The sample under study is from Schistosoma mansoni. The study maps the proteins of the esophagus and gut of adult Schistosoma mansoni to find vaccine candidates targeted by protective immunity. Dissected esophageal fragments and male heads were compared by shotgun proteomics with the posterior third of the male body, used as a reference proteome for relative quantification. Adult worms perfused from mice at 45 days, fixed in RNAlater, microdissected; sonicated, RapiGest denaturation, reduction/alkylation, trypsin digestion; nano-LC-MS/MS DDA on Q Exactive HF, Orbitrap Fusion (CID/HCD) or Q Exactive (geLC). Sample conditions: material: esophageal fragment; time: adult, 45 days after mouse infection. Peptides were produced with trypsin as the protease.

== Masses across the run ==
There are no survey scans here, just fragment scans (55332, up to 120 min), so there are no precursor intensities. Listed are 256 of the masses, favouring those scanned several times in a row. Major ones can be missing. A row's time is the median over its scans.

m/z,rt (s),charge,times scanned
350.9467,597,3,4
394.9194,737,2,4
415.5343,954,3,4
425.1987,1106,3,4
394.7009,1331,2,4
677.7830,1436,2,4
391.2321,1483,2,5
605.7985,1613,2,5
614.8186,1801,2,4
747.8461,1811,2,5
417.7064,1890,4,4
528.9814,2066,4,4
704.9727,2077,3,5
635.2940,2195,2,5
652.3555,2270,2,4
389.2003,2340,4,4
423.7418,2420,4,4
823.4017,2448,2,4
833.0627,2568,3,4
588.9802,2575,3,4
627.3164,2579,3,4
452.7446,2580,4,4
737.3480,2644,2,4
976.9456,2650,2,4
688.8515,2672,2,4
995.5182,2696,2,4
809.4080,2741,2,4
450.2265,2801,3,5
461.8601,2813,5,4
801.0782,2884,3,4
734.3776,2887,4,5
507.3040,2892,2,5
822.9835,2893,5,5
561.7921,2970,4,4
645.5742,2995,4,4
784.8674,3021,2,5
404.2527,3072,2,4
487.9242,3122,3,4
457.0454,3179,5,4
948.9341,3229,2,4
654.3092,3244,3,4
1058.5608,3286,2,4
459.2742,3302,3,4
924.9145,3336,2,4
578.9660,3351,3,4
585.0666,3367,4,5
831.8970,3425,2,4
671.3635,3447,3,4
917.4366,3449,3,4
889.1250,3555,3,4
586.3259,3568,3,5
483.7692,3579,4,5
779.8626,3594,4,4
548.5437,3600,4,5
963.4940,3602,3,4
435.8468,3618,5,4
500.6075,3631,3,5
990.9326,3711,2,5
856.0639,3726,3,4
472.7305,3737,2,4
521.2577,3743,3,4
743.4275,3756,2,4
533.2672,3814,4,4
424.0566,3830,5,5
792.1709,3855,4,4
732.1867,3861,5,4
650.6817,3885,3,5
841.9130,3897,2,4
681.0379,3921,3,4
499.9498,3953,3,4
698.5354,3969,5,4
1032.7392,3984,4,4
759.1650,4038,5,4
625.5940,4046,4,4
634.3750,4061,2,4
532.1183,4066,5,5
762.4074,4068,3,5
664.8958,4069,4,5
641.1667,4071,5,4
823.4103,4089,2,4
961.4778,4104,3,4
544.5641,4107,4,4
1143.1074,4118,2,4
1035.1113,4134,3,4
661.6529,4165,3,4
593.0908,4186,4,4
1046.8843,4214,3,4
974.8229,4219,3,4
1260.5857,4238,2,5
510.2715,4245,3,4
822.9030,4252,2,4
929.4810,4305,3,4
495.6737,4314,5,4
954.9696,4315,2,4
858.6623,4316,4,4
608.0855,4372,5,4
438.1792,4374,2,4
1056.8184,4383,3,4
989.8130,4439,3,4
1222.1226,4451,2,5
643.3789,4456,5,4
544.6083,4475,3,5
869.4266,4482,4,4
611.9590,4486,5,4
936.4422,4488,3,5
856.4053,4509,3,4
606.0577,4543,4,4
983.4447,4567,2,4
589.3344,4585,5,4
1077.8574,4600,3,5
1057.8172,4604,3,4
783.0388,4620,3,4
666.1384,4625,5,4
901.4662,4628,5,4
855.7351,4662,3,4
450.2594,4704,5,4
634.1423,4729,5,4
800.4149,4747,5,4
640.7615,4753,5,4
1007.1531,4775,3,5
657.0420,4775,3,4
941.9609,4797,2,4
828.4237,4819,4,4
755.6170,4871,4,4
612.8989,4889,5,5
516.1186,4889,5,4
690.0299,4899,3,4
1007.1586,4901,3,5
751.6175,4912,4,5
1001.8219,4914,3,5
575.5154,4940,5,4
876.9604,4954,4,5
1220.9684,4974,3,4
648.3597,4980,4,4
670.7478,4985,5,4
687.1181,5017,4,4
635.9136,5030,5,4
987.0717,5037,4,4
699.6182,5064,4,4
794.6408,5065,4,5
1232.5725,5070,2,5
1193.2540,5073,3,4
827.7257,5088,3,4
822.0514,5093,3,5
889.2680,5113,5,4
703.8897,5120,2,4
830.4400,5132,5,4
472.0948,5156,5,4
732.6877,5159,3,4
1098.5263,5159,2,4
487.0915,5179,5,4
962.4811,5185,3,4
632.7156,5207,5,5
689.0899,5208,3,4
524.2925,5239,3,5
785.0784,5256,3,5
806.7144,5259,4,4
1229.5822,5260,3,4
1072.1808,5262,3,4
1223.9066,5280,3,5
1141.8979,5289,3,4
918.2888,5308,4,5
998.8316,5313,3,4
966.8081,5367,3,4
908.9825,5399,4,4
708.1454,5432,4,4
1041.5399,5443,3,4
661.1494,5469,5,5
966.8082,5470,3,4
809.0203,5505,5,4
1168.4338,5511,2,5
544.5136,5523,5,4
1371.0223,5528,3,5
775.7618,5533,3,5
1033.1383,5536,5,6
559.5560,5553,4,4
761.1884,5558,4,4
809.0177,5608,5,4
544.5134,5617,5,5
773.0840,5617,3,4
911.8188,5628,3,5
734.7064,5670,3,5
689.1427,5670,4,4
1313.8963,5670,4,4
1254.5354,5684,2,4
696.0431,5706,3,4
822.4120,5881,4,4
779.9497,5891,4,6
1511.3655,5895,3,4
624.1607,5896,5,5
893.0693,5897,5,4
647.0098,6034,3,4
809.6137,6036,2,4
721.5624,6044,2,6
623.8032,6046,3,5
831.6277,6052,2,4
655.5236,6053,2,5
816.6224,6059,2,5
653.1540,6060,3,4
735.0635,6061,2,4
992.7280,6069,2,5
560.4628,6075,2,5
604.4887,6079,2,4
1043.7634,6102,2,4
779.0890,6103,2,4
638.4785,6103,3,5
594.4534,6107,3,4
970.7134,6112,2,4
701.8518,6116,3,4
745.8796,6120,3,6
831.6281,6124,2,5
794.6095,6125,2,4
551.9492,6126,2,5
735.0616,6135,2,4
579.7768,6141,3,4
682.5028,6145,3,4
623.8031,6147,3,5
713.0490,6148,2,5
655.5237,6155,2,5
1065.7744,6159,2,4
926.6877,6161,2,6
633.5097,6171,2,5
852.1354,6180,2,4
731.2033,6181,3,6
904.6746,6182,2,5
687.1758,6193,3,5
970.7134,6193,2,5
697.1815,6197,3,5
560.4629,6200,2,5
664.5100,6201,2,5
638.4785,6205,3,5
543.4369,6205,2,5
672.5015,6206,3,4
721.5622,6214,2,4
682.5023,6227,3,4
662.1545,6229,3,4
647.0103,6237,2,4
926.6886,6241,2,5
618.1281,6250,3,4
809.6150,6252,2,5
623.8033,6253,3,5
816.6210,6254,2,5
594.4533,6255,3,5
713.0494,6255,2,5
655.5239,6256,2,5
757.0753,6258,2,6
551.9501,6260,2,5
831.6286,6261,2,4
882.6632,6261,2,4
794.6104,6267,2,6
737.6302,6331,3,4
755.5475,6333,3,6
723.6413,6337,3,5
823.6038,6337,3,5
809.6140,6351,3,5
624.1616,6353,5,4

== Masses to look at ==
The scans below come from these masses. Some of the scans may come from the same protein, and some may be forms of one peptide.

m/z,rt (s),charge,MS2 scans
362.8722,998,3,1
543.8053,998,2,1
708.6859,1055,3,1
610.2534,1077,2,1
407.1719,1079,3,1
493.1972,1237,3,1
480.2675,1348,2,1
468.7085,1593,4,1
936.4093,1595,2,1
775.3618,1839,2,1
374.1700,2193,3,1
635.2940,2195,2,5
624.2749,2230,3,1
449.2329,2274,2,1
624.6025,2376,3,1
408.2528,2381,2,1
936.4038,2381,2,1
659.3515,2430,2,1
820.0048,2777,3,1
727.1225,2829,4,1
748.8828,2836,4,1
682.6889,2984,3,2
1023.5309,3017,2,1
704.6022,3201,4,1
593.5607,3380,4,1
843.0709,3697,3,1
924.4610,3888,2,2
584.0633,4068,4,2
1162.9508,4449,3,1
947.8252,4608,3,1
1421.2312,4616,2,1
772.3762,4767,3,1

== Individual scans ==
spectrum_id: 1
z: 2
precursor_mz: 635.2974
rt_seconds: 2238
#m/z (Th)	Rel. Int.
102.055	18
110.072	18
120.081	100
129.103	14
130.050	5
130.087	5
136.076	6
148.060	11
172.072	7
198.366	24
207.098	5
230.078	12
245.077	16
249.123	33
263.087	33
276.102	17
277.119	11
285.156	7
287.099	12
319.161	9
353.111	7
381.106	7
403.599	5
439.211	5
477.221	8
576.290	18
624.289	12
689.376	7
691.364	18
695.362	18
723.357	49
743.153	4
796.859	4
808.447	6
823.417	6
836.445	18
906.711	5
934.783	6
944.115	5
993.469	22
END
ID: FPGHGQVLGNDE [near certain]
Source protein: Derlin (C4QDC9)
Peaks accounted for:
mz,ion
120.081,immonium F
723.357,b7
263.087,y2
576.290,int(PGHGQV)
110.072,immonium H
836.445,b8
102.055,immonium E
695.362,a7
245.077,y2-H2O
287.099,int(GND)
624.289,b6
230.078,int(ND)
148.060,y1
477.221,int(PGHGQ)
285.156,int(GQV)
172.072,int(GN)
808.447,a8
130.050,y1-H2O
439.211,b4

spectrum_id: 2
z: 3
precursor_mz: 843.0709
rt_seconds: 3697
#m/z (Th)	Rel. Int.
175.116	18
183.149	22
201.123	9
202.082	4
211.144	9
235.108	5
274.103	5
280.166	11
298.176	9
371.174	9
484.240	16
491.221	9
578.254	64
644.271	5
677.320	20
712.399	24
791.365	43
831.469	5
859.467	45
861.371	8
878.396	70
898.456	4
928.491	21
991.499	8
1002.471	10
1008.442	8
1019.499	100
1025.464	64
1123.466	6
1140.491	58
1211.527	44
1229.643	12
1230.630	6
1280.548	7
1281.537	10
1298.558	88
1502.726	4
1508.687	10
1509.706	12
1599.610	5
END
ID: KLGINDAFC(cam)PLSADFSNVSNSDR [near certain]
Source protein: Serpin, putative (A0A3Q0KGR1)
Peaks accounted for:
mz,ion
1019.499,b9
1298.558,y12
878.396,y8
1025.464,y9
578.254,y5
1140.491,y10
859.467,b8
1211.527,y11
791.365,y7
712.399,b7
183.149,int(PL-CO)
677.320,y6
175.116,y1
484.240,int(PLSAD)
1229.643,b11
280.166,int(PLS-H2O)
1002.471,b9-NH3
1508.687,y14
1281.537,y12-NH3
298.176,int(PLS)
201.123,int(LS)
211.144,int(PL)
371.174,int(C(cam)PL)
491.221,y4
861.371,y8-NH3
991.499,a9
1008.442,y9-NH3
1280.548,y12-H2O
1123.466,y10-NH3
831.469,a8
274.103,int(SAD)
235.108,int(FS)
1502.726,b14
202.082,int(SN)

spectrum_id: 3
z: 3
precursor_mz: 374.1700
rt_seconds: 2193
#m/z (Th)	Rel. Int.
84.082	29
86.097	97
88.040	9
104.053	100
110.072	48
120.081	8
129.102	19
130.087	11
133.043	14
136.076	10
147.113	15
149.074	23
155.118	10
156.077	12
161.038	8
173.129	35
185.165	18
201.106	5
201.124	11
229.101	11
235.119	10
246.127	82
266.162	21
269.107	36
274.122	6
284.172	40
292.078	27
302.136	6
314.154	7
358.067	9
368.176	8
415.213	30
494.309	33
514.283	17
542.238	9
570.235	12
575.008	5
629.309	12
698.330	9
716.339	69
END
ID: MC(cam)ISDVMHK [near certain]
Source protein: Serpin, putative (A0A3Q0KGR1)
Peaks accounted for:
mz,ion
104.053,immonium M
86.097,immonium L/I
246.127,int(C(cam)I-CO)
716.339,y6
110.072,immonium H
284.172,y2
269.107,int(MH)
173.129,int(IS-CO)
415.213,y3
84.082,immonium K-NH3
292.078,b2
266.162,y2-H2O
129.102,y1-H2O
514.283,y4
147.113,y1
133.043,immonium C(cam)
629.309,y5
130.087,y1-NH3
201.124,int(IS)
698.330,y6-H2O
88.040,immonium D
368.176,int(VMH)
302.136,int(SDV)
274.122,int(C(cam)I)

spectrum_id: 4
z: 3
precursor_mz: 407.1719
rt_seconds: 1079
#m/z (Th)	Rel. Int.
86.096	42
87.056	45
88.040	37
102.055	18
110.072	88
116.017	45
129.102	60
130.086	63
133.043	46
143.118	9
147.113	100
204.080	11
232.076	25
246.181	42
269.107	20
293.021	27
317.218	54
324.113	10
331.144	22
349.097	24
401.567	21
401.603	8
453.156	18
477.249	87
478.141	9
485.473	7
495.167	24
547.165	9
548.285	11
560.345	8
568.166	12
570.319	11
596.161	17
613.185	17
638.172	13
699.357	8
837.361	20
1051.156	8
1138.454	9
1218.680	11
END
ID: NMHEC(cam)AC(cam)AVK [near certain]
Source protein: Large ribosomal subunit protein uL22 (G4VMA5)
Peaks accounted for:
mz,ion
147.113,y1
110.072,immonium H
477.249,y4
130.086,y1-NH3
129.102,y1-H2O
317.218,y3
133.043,immonium C(cam)
87.056,a1
246.181,y2
232.076,int(C(cam)A)
495.167,b4-NH3
331.144,int(C(cam)AV)
837.361,y7
269.107,int(MH)
102.055,immonium E
548.285,y5
204.080,int(C(cam)A-CO)

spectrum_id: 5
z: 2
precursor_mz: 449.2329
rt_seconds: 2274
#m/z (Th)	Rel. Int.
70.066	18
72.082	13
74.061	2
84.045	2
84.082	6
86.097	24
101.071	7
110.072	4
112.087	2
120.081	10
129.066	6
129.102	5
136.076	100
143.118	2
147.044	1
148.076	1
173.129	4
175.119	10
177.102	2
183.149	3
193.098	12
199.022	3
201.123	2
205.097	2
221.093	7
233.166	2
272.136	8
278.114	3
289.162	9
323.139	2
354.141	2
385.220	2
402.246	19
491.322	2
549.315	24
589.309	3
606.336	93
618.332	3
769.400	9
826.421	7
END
ID: AGYGFINR [near certain]
Source protein: Y-box binding protein (Q27277)
Peaks accounted for:
mz,ion
136.076,immonium Y
606.336,y5
549.315,y4
86.097,immonium L/I
402.246,y3
193.098,int(GY-CO)
120.081,immonium F
175.119,y1
289.162,y2
769.400,y6
272.136,y2-NH3
826.421,y7
221.093,int(GY)
101.071,a2
129.066,b2
589.309,y5-NH3
278.114,int(GYG)
385.220,y3-NH3
177.102,int(GF-CO)
205.097,int(GF)
112.087,immonium R-NH3

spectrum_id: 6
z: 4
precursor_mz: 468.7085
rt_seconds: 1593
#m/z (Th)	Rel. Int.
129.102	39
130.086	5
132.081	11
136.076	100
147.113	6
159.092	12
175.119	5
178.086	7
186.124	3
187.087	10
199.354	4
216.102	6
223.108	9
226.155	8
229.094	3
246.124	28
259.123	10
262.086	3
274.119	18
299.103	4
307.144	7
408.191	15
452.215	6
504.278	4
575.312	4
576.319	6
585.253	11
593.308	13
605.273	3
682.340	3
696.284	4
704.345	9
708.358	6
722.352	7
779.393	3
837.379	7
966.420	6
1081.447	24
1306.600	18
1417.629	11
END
ID: YSWEPKDEDEGKTC(cam)K [near certain]
Source protein: Large ribosomal subunit protein uL22 (G4VMA5)
Peaks accounted for:
mz,ion
136.076,immonium Y
129.102,y1-H2O
246.124,int(SW-CO)
1081.447,y9
274.119,int(SW)
1306.600,y11
408.191,y3
593.308,y5
159.092,immonium W
1417.629,y12-H2O
585.253,int(PKDED)
223.108,a2
704.345,y6-H2O
226.155,int(PK)
837.379,y7
307.144,y2
722.352,y6
966.420,y8
147.113,y1
130.086,y1-NH3
605.273,y10^2
262.086,int(TC(cam))
186.124,int(GK)

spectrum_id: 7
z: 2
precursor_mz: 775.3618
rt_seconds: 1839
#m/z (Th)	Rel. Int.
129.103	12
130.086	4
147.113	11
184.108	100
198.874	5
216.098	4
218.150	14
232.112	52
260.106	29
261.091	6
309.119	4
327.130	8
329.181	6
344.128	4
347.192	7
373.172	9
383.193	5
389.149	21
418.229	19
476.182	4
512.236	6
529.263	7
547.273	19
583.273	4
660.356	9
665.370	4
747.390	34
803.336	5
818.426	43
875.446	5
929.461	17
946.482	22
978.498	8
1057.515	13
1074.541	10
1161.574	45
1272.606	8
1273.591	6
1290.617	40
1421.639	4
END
ID: QMAEFPC(cam)NPQLSK [long shot]; or QMEAFPC(cam)NPQLSK [long shot]
Source protein: RNA helicase (A0A3Q0KDQ1), if the peptide is right
Peaks accounted for (first sequence):
mz,ion
232.112,a2
1290.617,y11
260.106,b2
129.103,y1-H2O
147.113,y1
1272.606,y11-H2O
329.181,int(QLS)
1273.591,y11-NH3
130.086,y1-NH3
1421.639,y12

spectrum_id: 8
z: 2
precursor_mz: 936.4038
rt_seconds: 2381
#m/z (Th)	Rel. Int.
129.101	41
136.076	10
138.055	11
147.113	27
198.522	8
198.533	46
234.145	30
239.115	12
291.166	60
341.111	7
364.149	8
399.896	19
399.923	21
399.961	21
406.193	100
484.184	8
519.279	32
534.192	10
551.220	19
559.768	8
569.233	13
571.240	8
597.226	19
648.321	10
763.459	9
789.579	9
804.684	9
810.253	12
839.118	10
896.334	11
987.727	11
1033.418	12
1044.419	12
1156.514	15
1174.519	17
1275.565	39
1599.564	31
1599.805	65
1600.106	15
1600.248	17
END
ID: EDNTHTSEFYELN(deam)GSK [near certain]
Source protein: Serpin, putative (A0A3Q0KGR1)
Peaks accounted for:
mz,ion
406.193,y4
291.166,y3
129.101,y1-H2O
1275.565,y11
519.279,y5
234.145,y2
147.113,y1
597.226,b5
1174.519,y10
1156.514,y10-H2O
569.233,a5
239.115,int(TH)
896.334,b8-H2O
136.076,immonium Y
648.321,y6
364.149,int(SEF)
341.111,b3-H2O

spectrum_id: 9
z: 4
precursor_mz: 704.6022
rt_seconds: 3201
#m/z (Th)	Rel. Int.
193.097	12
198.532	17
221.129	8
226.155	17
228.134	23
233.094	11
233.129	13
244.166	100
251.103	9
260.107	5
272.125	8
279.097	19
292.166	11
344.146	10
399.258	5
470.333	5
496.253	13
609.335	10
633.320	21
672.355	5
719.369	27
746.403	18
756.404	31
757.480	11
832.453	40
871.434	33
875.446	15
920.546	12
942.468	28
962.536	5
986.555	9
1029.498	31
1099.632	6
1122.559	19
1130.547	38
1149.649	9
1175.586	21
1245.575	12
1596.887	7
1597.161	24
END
ID: INPYM(ox)C(cam)SPC(cam)HVEVILATKDDIVPK [toss-up]
Source protein: Large ribosomal subunit protein uL22 (G4VMA5), if the peptide is right
Peaks accounted for:
mz,ion
244.166,y2
228.134,b2
226.155,y2-H2O
986.555,y9
1099.632,y10

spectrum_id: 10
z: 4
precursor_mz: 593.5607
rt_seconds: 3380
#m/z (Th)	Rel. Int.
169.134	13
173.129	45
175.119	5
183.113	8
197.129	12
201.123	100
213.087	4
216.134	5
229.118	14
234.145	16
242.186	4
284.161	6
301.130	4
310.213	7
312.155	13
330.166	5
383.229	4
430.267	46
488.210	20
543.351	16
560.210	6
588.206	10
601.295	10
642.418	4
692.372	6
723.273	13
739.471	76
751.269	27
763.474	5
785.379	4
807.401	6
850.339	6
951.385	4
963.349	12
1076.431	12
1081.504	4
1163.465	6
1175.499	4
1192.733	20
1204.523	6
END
ID: DLTVGYDDHYPDLKPVLPVSK [very likely]
Source protein: Putative phosphoglucomutase (A0A3Q0KIP8)
Peaks accounted for:
mz,ion
201.123,a2
739.471,y7
430.267,y4
1192.733,y11
543.351,y5
234.145,y2
229.118,b2
169.134,int(PV-CO)
312.155,b3-H2O
197.129,int(PV)
310.213,int(PVL)
284.161,int(PVS)
330.166,b3
216.134,y2-H2O
642.418,y6
213.087,int(PD)
301.130,int(HY)
242.186,int(LK)
Probable co-eluting peptide: RTDDIPSWDQEFLR/3 at m/z 593.29, with y1 175.119, b4 488.210, b5 601.295, y5 692.372, b7 785.379, y6 807.401

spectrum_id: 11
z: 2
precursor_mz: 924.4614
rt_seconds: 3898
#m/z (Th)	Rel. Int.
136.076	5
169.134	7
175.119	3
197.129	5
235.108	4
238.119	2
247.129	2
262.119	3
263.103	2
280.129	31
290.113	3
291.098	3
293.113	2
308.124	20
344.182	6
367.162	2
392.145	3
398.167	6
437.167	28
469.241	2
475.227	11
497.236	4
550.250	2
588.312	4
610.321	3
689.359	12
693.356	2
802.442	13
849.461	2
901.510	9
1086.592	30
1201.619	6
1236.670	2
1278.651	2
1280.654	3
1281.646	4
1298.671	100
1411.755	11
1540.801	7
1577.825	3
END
ID: unassigned

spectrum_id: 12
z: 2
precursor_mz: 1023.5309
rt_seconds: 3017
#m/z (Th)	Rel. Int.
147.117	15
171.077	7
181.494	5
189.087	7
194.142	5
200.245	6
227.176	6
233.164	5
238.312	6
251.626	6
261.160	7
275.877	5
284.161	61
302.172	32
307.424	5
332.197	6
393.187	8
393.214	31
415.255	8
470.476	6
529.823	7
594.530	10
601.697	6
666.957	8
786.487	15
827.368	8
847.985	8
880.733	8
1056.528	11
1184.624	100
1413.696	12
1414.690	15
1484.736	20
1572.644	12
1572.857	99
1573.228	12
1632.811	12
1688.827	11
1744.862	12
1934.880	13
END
ID: STIIFANDPDADRLAVAEK [very likely]
Source protein: Putative phosphoglucomutase (A0A3Q0KIP8)
Peaks accounted for:
mz,ion
1184.624,y11
284.161,b3-H2O
302.172,b3
1484.736,y14
786.487,y7
1414.690,y13 13C
1413.696,y13
415.255,b4
261.160,int(IF)
189.087,b2
171.077,b2-H2O
227.176,int(II)
332.197,int(IFA)
233.164,int(IF-CO)

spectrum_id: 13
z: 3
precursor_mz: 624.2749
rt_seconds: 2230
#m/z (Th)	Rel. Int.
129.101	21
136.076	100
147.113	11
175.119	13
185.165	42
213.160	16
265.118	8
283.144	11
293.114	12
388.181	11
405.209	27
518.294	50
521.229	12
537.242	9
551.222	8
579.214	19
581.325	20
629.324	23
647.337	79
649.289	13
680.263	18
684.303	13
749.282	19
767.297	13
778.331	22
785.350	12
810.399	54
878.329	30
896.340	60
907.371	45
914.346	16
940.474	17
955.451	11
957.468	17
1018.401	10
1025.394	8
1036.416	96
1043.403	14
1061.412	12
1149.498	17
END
Against scan 8, the neutral mass is about 0.99 Da lighter. Shared peaks include that scan's y1. Shifted by that mass: scan 8's y4 to 405.209, y5 to 518.294, y6 to 647.337.
ID: EDNTHTSEFYELNGSK [very likely]
Source protein: Serpin, putative (A0A3Q0KGR1)
Peaks accounted for:
mz,ion
136.076,immonium Y
647.337,y6
896.340,b8-H2O
810.399,y7
518.294,y5
405.209,y4
629.324,y6-H2O
129.101,y1-H2O
579.214,b5-H2O
680.263,b6-H2O
957.468,y8
914.346,b8
1043.403,b9-H2O
767.297,b7-H2O
1061.412,b9
293.114,int(YE)
147.113,y1
388.181,y4-NH3
265.118,int(YE-CO)

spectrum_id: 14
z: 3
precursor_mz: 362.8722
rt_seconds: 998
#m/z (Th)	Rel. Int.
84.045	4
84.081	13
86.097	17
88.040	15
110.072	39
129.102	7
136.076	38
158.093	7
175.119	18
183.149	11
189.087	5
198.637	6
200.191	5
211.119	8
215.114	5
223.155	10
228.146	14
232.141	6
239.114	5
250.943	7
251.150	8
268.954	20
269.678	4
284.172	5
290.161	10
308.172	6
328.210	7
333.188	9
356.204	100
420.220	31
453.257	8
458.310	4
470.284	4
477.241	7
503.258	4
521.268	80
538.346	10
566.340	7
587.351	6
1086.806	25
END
ID: ARQPITSTGR [near certain]
Source protein: Derlin (C4QDC9)
Peaks accounted for:
mz,ion
356.204,b3
521.268,y5
420.220,y4
175.119,y1
86.097,immonium L/I
228.146,b2
538.346,a5
333.188,y3
453.257,b4
211.119,b2-NH3
328.210,a3
566.340,b5
158.093,y1-NH3
232.141,y2
215.114,y2-NH3
189.087,int(TS)
84.045,immonium Q-NH3
503.258,y5-H2O

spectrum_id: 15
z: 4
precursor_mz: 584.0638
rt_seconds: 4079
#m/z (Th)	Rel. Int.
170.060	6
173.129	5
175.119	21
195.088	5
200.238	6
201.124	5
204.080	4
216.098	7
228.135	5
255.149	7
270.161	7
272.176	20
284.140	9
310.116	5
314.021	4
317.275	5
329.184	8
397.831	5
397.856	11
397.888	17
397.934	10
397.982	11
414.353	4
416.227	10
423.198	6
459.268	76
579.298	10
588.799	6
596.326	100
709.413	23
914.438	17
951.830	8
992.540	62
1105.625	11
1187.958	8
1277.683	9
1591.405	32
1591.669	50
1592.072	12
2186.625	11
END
ID: KWISQLYHGDLPWIHGLNR [very likely]
Source protein: Smp_200800 (G4V9Y2)
Peaks accounted for:
mz,ion
596.326,y5
459.268,y4
992.540,y8
709.413,y6
175.119,y1
1105.625,y9
579.298,y5-NH3
284.140,int(PW)
1277.683,y11
329.184,int(ISQ)
216.098,int(SQ)
423.198,int(HGDL)
310.116,int(HGD)
173.129,int(IS-CO)
195.088,int(HG)
228.135,int(LN)
201.124,int(IS)

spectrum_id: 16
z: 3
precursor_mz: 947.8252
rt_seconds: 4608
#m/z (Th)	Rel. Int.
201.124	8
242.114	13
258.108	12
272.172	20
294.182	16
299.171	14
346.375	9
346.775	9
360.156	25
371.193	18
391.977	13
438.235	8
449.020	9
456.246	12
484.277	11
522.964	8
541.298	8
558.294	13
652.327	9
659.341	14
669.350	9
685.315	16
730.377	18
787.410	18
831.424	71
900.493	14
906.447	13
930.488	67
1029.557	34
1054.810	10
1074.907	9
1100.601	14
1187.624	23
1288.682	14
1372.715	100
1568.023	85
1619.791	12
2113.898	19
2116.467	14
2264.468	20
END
ID: GQIQELISPGSLTNDTSAVVTATTYFK [very likely]
Source protein: Serpin, putative (A0A3Q0KGR1)
Peaks accounted for:
mz,ion
831.424,y7
930.488,y8
1029.557,y9
1187.624,y11
730.377,y6
371.193,int(IQE)
294.182,y2
299.171,b3
1288.682,y12
659.341,y5
1100.601,y10
558.294,y4
242.114,int(SPG)
456.246,int(PGSLT)
484.277,int(IQEL)
669.350,b6
652.327,b6-NH3

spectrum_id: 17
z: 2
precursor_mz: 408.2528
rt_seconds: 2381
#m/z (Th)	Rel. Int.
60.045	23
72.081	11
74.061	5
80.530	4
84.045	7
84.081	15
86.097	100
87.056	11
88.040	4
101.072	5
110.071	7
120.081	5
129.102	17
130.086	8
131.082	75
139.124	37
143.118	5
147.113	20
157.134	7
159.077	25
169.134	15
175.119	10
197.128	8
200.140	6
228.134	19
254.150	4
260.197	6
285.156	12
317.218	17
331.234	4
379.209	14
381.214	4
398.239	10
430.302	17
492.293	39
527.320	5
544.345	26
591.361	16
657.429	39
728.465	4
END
ID: SALNLGIK [near certain]
Source protein: Putative phosphoglucomutase (A0A3Q0KIP8)
Peaks accounted for:
mz,ion
86.097,immonium L/I
131.082,a2
657.429,y6
544.345,y5
159.077,b2
60.045,a1
147.113,y1
228.134,int(LN)
129.102,y1-H2O
317.218,y3
430.302,y4
84.081,immonium K-NH3
285.156,int(NLG)
87.056,immonium N
398.239,int(LNLG)
130.086,y1-NH3
260.197,y2
200.140,int(LN-CO)
527.320,y5-NH3
254.150,b3-H2O
728.465,y7

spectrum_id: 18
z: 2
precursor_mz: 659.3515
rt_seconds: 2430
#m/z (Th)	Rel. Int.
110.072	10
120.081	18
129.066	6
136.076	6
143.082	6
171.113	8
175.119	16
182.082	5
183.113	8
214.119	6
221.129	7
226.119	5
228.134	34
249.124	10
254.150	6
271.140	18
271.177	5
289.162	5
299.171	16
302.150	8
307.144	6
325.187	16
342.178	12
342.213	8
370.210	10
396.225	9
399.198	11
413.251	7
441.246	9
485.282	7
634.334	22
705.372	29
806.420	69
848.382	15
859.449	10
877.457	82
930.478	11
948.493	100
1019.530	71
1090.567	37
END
ID: GAVAAAATATQMVR [near certain]
Source protein: Serpin, putative (A0A3Q0KGR1)
Peaks accounted for:
mz,ion
948.493,y9
877.457,y8
1019.530,y10
806.420,y7
1090.567,y11
228.134,b3
705.372,y6
634.334,y5
175.119,y1
299.171,b4
930.478,y9-H2O
859.449,y8-H2O
370.210,b5
441.246,b6
342.213,a5
171.113,int(AV)
413.251,a6
143.082,int(AA)
129.066,b2
214.119,int(AAA)
271.177,a4

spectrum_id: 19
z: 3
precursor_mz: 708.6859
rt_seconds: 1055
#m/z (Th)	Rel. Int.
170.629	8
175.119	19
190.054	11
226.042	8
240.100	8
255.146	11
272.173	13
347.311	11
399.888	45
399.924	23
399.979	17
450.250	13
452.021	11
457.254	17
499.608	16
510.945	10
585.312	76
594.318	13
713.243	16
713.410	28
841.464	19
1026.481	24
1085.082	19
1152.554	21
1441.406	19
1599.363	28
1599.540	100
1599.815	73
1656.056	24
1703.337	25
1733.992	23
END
ID: (ac)-ADTRPAEKDEQQKQNAPR [very likely]
Source protein: Y-box binding protein (Q27277)
Peaks accounted for:
mz,ion
585.312,y5
713.410,y6
1026.481,b9
841.464,y7
175.119,y1
457.254,y4
272.173,y2
255.146,y2-NH3

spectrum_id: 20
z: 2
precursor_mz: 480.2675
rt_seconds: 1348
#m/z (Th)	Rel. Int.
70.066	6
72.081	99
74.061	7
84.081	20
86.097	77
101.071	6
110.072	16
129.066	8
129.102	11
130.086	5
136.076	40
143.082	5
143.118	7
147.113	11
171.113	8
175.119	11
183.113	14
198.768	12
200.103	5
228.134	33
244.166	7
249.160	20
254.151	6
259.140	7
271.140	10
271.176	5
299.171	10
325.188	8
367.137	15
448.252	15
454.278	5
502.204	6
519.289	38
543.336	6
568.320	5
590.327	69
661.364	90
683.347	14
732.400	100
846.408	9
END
ID: GAVAAAATATR [near certain]
Source protein: a variant or close relative of Serpin, putative (A0A3Q0KGR1)
Peaks accounted for:
mz,ion
732.400,y8
72.081,immonium V
661.364,y7
590.327,y6
519.289,y5
228.134,b3
448.252,y4
175.119,y1
299.171,b4
171.113,int(AV)
129.066,b2
74.061,immonium T
259.140,y2-NH3
143.118,int(AV-CO)
101.071,a2
143.082,int(AA)
271.176,a4
Probable co-eluting peptide: LYDNHLGK/2 at m/z 480.25, with y1 147.113, y4 454.278, y5 568.320, y6 683.347, y7 846.408

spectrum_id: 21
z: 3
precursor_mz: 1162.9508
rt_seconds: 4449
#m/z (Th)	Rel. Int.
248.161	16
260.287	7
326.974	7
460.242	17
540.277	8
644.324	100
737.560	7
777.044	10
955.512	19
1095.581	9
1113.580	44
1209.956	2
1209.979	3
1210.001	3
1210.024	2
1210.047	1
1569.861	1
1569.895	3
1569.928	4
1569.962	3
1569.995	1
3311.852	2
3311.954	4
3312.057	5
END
ID: SNPTVNGAPNLNTGLLSANQIALLGTPTIPSPDTK [toss-up]
Source protein: Putative single-stranded DNA-binding protein mssp-1 (A0A5K4F1A8), if the peptide is right
Peaks accounted for:
mz,ion
644.324,y6
1113.580,y11
955.512,y9
460.242,y4
248.161,y2
540.277,int(PNLNT)

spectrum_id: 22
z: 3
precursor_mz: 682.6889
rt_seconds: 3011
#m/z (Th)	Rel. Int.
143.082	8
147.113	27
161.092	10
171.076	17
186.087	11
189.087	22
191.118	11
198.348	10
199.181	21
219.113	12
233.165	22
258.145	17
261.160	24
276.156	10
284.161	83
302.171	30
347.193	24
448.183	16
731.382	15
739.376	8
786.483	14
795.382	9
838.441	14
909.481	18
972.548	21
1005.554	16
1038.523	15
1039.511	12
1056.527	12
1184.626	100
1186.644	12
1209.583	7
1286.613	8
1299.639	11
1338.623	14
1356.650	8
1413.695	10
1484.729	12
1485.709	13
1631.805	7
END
The same neutral mass as scan 12, in a different charge state and at about the same time. Shared peaks include scan 12's b2, b3, y7, y11, y13 and y14.
ID: STIIFANDPDADRLAVAEK [near certain]
Source protein: Putative phosphoglucomutase (A0A3Q0KIP8)
Peaks accounted for:
mz,ion
1184.626,y11
284.161,b3-H2O
302.171,b3
147.113,y1
347.193,y3
261.160,int(IF)
233.165,int(IF-CO)
189.087,b2
972.548,y9
258.145,y2-H2O
171.076,b2-H2O
448.183,int(FAND)
786.483,y7
219.113,int(FA)
1484.729,y14
191.118,int(FA-CO)
186.087,int(AN)
276.156,y2
1413.695,y13
161.092,a2
1631.805,y15

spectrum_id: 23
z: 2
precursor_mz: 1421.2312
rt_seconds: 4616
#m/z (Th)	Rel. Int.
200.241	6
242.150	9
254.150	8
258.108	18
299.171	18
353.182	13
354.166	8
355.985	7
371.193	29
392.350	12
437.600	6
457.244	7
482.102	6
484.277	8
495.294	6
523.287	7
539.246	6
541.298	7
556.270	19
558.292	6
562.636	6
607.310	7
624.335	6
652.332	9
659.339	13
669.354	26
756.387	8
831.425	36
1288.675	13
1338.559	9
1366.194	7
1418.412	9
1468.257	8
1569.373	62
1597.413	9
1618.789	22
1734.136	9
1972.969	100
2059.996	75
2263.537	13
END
Same neutral mass as scan 16, at another charge and at about the same time. The peaks in common include scan 16's b3, b6, y4, y5, y7 and y12.
ID: GQIQELISPGSLTNDTSAVVTATTYFK [very likely]
Source protein: Serpin, putative (A0A3Q0KGR1)
Peaks accounted for:
mz,ion
1972.969,y19
2059.996,y20
831.425,y7
371.193,int(IQE)
669.354,b6
1618.789,y15
556.270,b5
299.171,b3
258.108,int(QE)
1288.675,y12
353.182,int(IQE-H2O)
659.339,y5
652.332,b6-NH3
242.150,int(QI)
484.277,int(IQEL)
457.244,y3
558.292,y4
539.246,b5-NH3

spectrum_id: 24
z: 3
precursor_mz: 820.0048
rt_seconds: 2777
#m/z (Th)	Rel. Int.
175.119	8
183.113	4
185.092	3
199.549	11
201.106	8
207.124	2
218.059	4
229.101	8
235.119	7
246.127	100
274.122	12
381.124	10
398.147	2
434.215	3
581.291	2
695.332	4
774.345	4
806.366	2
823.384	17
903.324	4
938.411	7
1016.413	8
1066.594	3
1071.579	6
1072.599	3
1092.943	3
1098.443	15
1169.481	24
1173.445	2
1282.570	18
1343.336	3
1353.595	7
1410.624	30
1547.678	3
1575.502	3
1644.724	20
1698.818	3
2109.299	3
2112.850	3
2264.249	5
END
ID: C(cam)IC(cam)GYC(cam)PHGALAC(cam)DQNFMQR [near certain]
Source protein: CCHC-type domain-containing protein (A0A3Q0KQC0)
Peaks accounted for:
mz,ion
246.127,a2
1410.624,y12
1169.481,y9
1644.724,y14
1282.570,y10
823.384,y6
1098.443,y8
274.122,b2
381.124,int(C(cam)GY)
175.119,y1
1353.595,y11
938.411,y7
235.119,int(PH)
774.345,y13^2
695.332,y5
218.059,int(C(cam)G)
1092.943,y18^2
1547.678,y13
434.215,y3
207.124,int(PH-CO)
806.366,y6-NH3
581.291,y4

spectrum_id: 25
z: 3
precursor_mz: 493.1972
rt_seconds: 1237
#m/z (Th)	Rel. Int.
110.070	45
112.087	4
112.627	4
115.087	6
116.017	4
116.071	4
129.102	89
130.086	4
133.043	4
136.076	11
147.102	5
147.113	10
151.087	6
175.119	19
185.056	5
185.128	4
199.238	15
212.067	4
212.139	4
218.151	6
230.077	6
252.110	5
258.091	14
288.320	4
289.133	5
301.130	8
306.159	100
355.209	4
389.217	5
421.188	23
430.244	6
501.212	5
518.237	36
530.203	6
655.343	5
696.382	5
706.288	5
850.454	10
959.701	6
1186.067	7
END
ID: DNYHNGDGSPDMR [near certain]
Source protein: Y-box binding protein (Q27277)
Peaks accounted for:
mz,ion
306.159,y2
110.070,immonium H
518.237,y4
421.188,y3
175.119,y1
136.076,immonium Y
301.130,int(YH)
530.203,b4
230.077,b2
501.212,y4-NH3
252.110,int(HN)
289.133,y2-NH3
212.067,b2-H2O
112.087,immonium R-NH3

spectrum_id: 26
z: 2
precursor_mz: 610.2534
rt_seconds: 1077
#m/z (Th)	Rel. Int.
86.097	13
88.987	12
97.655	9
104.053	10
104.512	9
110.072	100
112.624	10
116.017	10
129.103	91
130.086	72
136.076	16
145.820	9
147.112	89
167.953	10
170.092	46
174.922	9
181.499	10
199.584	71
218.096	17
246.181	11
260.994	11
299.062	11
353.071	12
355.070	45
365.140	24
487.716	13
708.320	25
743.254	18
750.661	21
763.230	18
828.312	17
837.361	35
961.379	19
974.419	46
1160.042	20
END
Same neutral mass as scan 4, at another charge and at about the same time. The peaks in common include scan 4's y1, y2 and y7.
ID: NMHEC(cam)AC(cam)AVK [near certain]
Source protein: Large ribosomal subunit protein uL22 (G4VMA5)
Peaks accounted for:
mz,ion
110.072,immonium H
129.103,y1-H2O
147.112,y1
130.086,y1-NH3
974.419,y8
837.361,y7
708.320,y6
365.140,b3-H2O
743.254,b6
218.096,a2
487.716,y8^2
246.181,y2
104.053,immonium M

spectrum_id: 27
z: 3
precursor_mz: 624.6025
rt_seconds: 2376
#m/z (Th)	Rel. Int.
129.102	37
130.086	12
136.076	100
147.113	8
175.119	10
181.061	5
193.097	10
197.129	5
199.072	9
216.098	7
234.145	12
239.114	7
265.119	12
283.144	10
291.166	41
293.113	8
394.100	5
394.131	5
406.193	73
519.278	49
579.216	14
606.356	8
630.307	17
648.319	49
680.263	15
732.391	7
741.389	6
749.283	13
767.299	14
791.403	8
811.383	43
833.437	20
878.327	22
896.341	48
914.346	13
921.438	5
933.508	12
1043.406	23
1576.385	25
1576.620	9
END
Same neutral mass as scan 8, in a different charge state and at about the same time. The peaks in common include scan 8's y1, y2, y3, y4, y5 and y6.
ID: EDNTHTSEFYELN(deam)GSK [near certain]
Source protein: Serpin, putative (A0A3Q0KGR1)
Peaks accounted for:
mz,ion
136.076,immonium Y
406.193,y4
648.319,y6
519.278,y5
896.341,b8-H2O
811.383,y7
291.166,y3
129.102,y1-H2O
1043.406,b9-H2O
630.307,y6-H2O
680.263,b6-H2O
767.299,b7-H2O
579.216,b5-H2O
914.346,b8
265.119,int(YE-CO)
234.145,y2
130.086,y1-NH3
293.113,int(YE)
147.113,y1
216.098,int(NT)
239.114,int(TH)

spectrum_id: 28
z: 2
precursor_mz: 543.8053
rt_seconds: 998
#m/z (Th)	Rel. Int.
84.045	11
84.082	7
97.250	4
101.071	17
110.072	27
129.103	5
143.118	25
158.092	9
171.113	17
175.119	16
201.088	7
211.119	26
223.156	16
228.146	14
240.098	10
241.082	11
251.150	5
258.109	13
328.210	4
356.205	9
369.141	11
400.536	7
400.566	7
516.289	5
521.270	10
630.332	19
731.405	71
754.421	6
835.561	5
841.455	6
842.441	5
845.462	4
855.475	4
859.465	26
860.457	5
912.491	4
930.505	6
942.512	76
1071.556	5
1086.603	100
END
Same neutral mass as scan 14, in a different charge state and at about the same time. The peaks in common include that scan's b2, b3, y1 and y5.
ID: ARQPITSTGR [near certain]
Source protein: Derlin (C4QDC9)
Peaks accounted for:
mz,ion
1086.603,precursor
731.405,y7
859.465,y8
211.119,b2-NH3
101.071,immonium Q
175.119,y1
228.146,b2
84.045,immonium Q-NH3
521.270,y5
356.205,b3
158.092,y1-NH3
754.421,b7
841.455,y8-H2O
842.441,y8-NH3
328.210,a3
855.475,b8
912.491,b9

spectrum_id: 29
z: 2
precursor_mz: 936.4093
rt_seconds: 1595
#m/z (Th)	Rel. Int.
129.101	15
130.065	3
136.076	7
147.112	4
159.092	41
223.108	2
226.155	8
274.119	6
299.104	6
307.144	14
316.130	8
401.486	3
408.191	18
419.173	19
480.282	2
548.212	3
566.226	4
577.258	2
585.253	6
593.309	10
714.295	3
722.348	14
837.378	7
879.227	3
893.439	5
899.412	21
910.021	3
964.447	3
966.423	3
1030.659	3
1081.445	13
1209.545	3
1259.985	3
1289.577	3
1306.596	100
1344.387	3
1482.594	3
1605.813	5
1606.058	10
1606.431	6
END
Same neutral mass as scan 6, at another charge and at about the same time. The peaks in common include that scan's y2, y3, y5, y6, y7, y8, y9 and y11.
ID: YSWEPKDEDEGKTC(cam)K [near certain]
Source protein: Large ribosomal subunit protein uL22 (G4VMA5)
Peaks accounted for:
mz,ion
1306.596,y11
159.092,immonium W
419.173,b3-H2O
408.191,y3
129.101,y1-H2O
722.348,y6
307.144,y2
1081.445,y9
593.309,y5
316.130,int(WE)
226.155,int(PK)
837.378,y7
136.076,immonium Y
274.119,int(SW)
585.253,int(PKDED)
566.226,b4
147.112,y1
714.295,int(PKDEDE)
966.423,y8
1289.577,y11-NH3
1209.545,y10
548.212,b4-H2O
223.108,a2

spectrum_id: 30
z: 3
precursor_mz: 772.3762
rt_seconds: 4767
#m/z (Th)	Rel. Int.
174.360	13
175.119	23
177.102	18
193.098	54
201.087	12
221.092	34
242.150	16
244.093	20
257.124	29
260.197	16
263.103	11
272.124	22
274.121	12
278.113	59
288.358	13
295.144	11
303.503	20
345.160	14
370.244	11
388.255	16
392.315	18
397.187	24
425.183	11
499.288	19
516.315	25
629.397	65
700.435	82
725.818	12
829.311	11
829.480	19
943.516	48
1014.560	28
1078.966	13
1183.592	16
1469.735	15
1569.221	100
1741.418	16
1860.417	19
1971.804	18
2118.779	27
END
ID: GYGFIDFVSEDAANEALQQIK [near certain]
Source protein: Putative single-stranded DNA-binding protein mssp-1 (A0A5K4F1A8)
Peaks accounted for:
mz,ion
700.435,y6
629.397,y5
278.113,b3
193.098,a2
943.516,y8
221.092,b2
257.124,int(QQ)
1014.560,y9
516.315,y4
397.187,a4
244.093,int(NE)
499.288,y4-NH3
829.480,y7
260.197,y2
1183.592,y11-NH3
388.255,y3
242.150,int(LQ)
201.087,int(EA)
370.244,y3-H2O
425.183,b4
263.103,int(DF)

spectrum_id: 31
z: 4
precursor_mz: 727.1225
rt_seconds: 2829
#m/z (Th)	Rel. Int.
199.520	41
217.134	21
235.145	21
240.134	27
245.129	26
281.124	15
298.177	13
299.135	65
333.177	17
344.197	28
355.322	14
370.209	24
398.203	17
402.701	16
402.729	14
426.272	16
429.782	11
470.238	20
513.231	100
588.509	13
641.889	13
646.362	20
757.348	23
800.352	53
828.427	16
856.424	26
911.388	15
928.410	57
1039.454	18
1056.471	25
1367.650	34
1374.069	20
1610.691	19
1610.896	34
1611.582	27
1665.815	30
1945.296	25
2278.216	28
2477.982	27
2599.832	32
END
ID: GSIPSNVDPFVKPISPTIQQSNEHGEK [toss-up]
Source protein: Serine/threonine-protein phosphatase 2A activator (A0A3Q0KS54), if the peptide is right
Peaks accounted for:
mz,ion
513.231,int(PSNVD)
299.135,int(PSN)
928.410,y8
800.352,y7
1367.650,y12
344.197,int(PFV)
240.134,b3-H2O
1056.471,y9
370.209,int(IQQ)
470.238,y4
398.203,int(PSNV)
333.177,y3
426.272,int(KPIS)
911.388,y8-NH3
281.124,int(PSN-H2O)
298.177,int(SIP)

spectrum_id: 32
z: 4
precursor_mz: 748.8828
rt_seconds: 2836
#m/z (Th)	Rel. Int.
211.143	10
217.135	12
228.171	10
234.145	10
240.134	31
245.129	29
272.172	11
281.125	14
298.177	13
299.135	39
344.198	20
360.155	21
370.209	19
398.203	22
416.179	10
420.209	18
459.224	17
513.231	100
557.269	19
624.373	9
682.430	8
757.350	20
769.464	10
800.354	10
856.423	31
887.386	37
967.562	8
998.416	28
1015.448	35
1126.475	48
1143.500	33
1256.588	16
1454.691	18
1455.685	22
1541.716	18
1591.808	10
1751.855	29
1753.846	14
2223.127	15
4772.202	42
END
ID: GSIPSNVDPFVKPISPTIQQSNEHGEKS [very likely]
Source protein: Serine/threonine-protein phosphatase 2A activator (A0A3Q0KS54)
Peaks accounted for:
mz,ion
513.231,int(PSNVD)
1126.475,y10-NH3
299.135,int(PSN)
887.386,y8
1015.448,y9
1143.500,y10
240.134,b3-H2O
1751.855,y16
245.129,int(PF)
998.416,y9-NH3
1455.685,y13 13C
398.203,int(PSNV)
360.155,int(DPF)
344.198,int(PFV)
370.209,int(IQQ)
557.269,y5
1541.716,y14
1454.691,y13
420.209,y4
459.224,int(VDPF)
1256.588,y11
2223.127,y20
281.125,int(PSN-H2O)
298.177,int(SIP)
217.135,int(PF-CO)
228.171,int(VK)
211.143,int(IP)
234.145,y2
800.354,y7
416.179,int(SNVD)
682.430,int(PFVKPI)

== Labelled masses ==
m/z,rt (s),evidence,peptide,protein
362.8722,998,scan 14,ARQPITSTGR,Derlin (C4QDC9)
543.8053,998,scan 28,ARQPITSTGR,Derlin (C4QDC9)
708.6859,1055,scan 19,(ac)-ADTRPAEKDEQQKQNAPR,Y-box binding protein (Q27277)
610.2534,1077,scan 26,NMHEC(cam)AC(cam)AVK,Large ribosomal subunit protein uL22 (G4VMA5)
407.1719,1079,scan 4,NMHEC(cam)AC(cam)AVK,Large ribosomal subunit protein uL22 (G4VMA5)
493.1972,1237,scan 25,DNYHNGDGSPDMR,Y-box binding protein (Q27277)
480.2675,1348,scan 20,GAVAAAATATR,"a variant or close relative of Serpin, putative (A0A3Q0KGR1)"
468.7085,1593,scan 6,YSWEPKDEDEGKTC(cam)K,Large ribosomal subunit protein uL22 (G4VMA5)
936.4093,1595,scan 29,YSWEPKDEDEGKTC(cam)K,Large ribosomal subunit protein uL22 (G4VMA5)
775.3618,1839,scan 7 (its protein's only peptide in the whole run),QMAEFPC(cam)NPQLSK (only a guess),"RNA helicase (A0A3Q0KDQ1), if the peptide is right (rests on one peptide)"
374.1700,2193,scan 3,MC(cam)ISDVMHK,"Serpin, putative (A0A3Q0KGR1)"
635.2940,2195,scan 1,FPGHGQVLGNDE,Derlin (C4QDC9)
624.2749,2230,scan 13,EDNTHTSEFYELNGSK,"Serpin, putative (A0A3Q0KGR1)"
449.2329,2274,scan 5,AGYGFINR,Y-box binding protein (Q27277)
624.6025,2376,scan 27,EDNTHTSEFYELN(deam)GSK,"Serpin, putative (A0A3Q0KGR1)"
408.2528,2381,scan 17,SALNLGIK,Putative phosphoglucomutase (A0A3Q0KIP8)
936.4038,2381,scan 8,EDNTHTSEFYELN(deam)GSK,"Serpin, putative (A0A3Q0KGR1)"
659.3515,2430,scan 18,GAVAAAATATQMVR,"Serpin, putative (A0A3Q0KGR1)"
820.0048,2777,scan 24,C(cam)IC(cam)GYC(cam)PHGALAC(cam)DQNFMQR,CCHC-type domain-containing protein (A0A3Q0KQC0)
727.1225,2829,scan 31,GSIPSNVDPFVKPISPTIQQSNEHGEK (uncertain),"Serine/threonine-protein phosphatase 2A activator (A0A3Q0KS54), if the peptide is right"
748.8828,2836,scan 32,GSIPSNVDPFVKPISPTIQQSNEHGEKS,Serine/threonine-protein phosphatase 2A activator (A0A3Q0KS54)
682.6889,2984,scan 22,STIIFANDPDADRLAVAEK,Putative phosphoglucomutase (A0A3Q0KIP8)
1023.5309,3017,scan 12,STIIFANDPDADRLAVAEK,Putative phosphoglucomutase (A0A3Q0KIP8)
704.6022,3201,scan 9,INPYM(ox)C(cam)SPC(cam)HVEVILATKDDIVPK (uncertain),"Large ribosomal subunit protein uL22 (G4VMA5), if the peptide is right"
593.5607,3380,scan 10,DLTVGYDDHYPDLKPVLPVSK,Putative phosphoglucomutase (A0A3Q0KIP8)
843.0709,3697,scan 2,KLGINDAFC(cam)PLSADFSNVSNSDR,"Serpin, putative (A0A3Q0KGR1)"
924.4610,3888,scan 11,unassigned,-
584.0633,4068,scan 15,KWISQLYHGDLPWIHGLNR,Smp_200800 (G4V9Y2)
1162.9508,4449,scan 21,SNPTVNGAPNLNTGLLSANQIALLGTPTIPSPDTK (uncertain),"Putative single-stranded DNA-binding protein mssp-1 (A0A5K4F1A8), if the peptide is right"
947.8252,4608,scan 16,GQIQELISPGSLTNDTSAVVTATTYFK,"Serpin, putative (A0A3Q0KGR1)"
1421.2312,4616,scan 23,GQIQELISPGSLTNDTSAVVTATTYFK,"Serpin, putative (A0A3Q0KGR1)"
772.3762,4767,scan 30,GYGFIDFVSEDAANEALQQIK,Putative single-stranded DNA-binding protein mssp-1 (A0A5K4F1A8)

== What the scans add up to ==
- Scans 1, 14 and 28: 2 peptides of Derlin (C4QDC9). These scans cover residues 228-249 of its 249 residues.
- Scans 2, 3, 8, 13, 16, 18, 20, 23 and 27: 6 peptides of Serpin, putative (A0A3Q0KGR1) or of its close relatives.
- Scans 4, 6, 26 and 29: 2 peptides of Large ribosomal subunit protein uL22 (G4VMA5). These scans cover residues 4-18 and 30-39 of its 193 residues. Scan 9 may belong here too.
- Scans 5, 19 and 25: 3 peptides of Y-box binding protein (Q27277). These scans cover residues 2-19, 37-44 and 203-215 of its 217 residues.
- Scans 10, 12, 17 and 22: 3 peptides of Putative phosphoglucomutase (A0A3Q0KIP8). These scans cover residues 286-293, 300-318 and 507-527 of its 600 residues.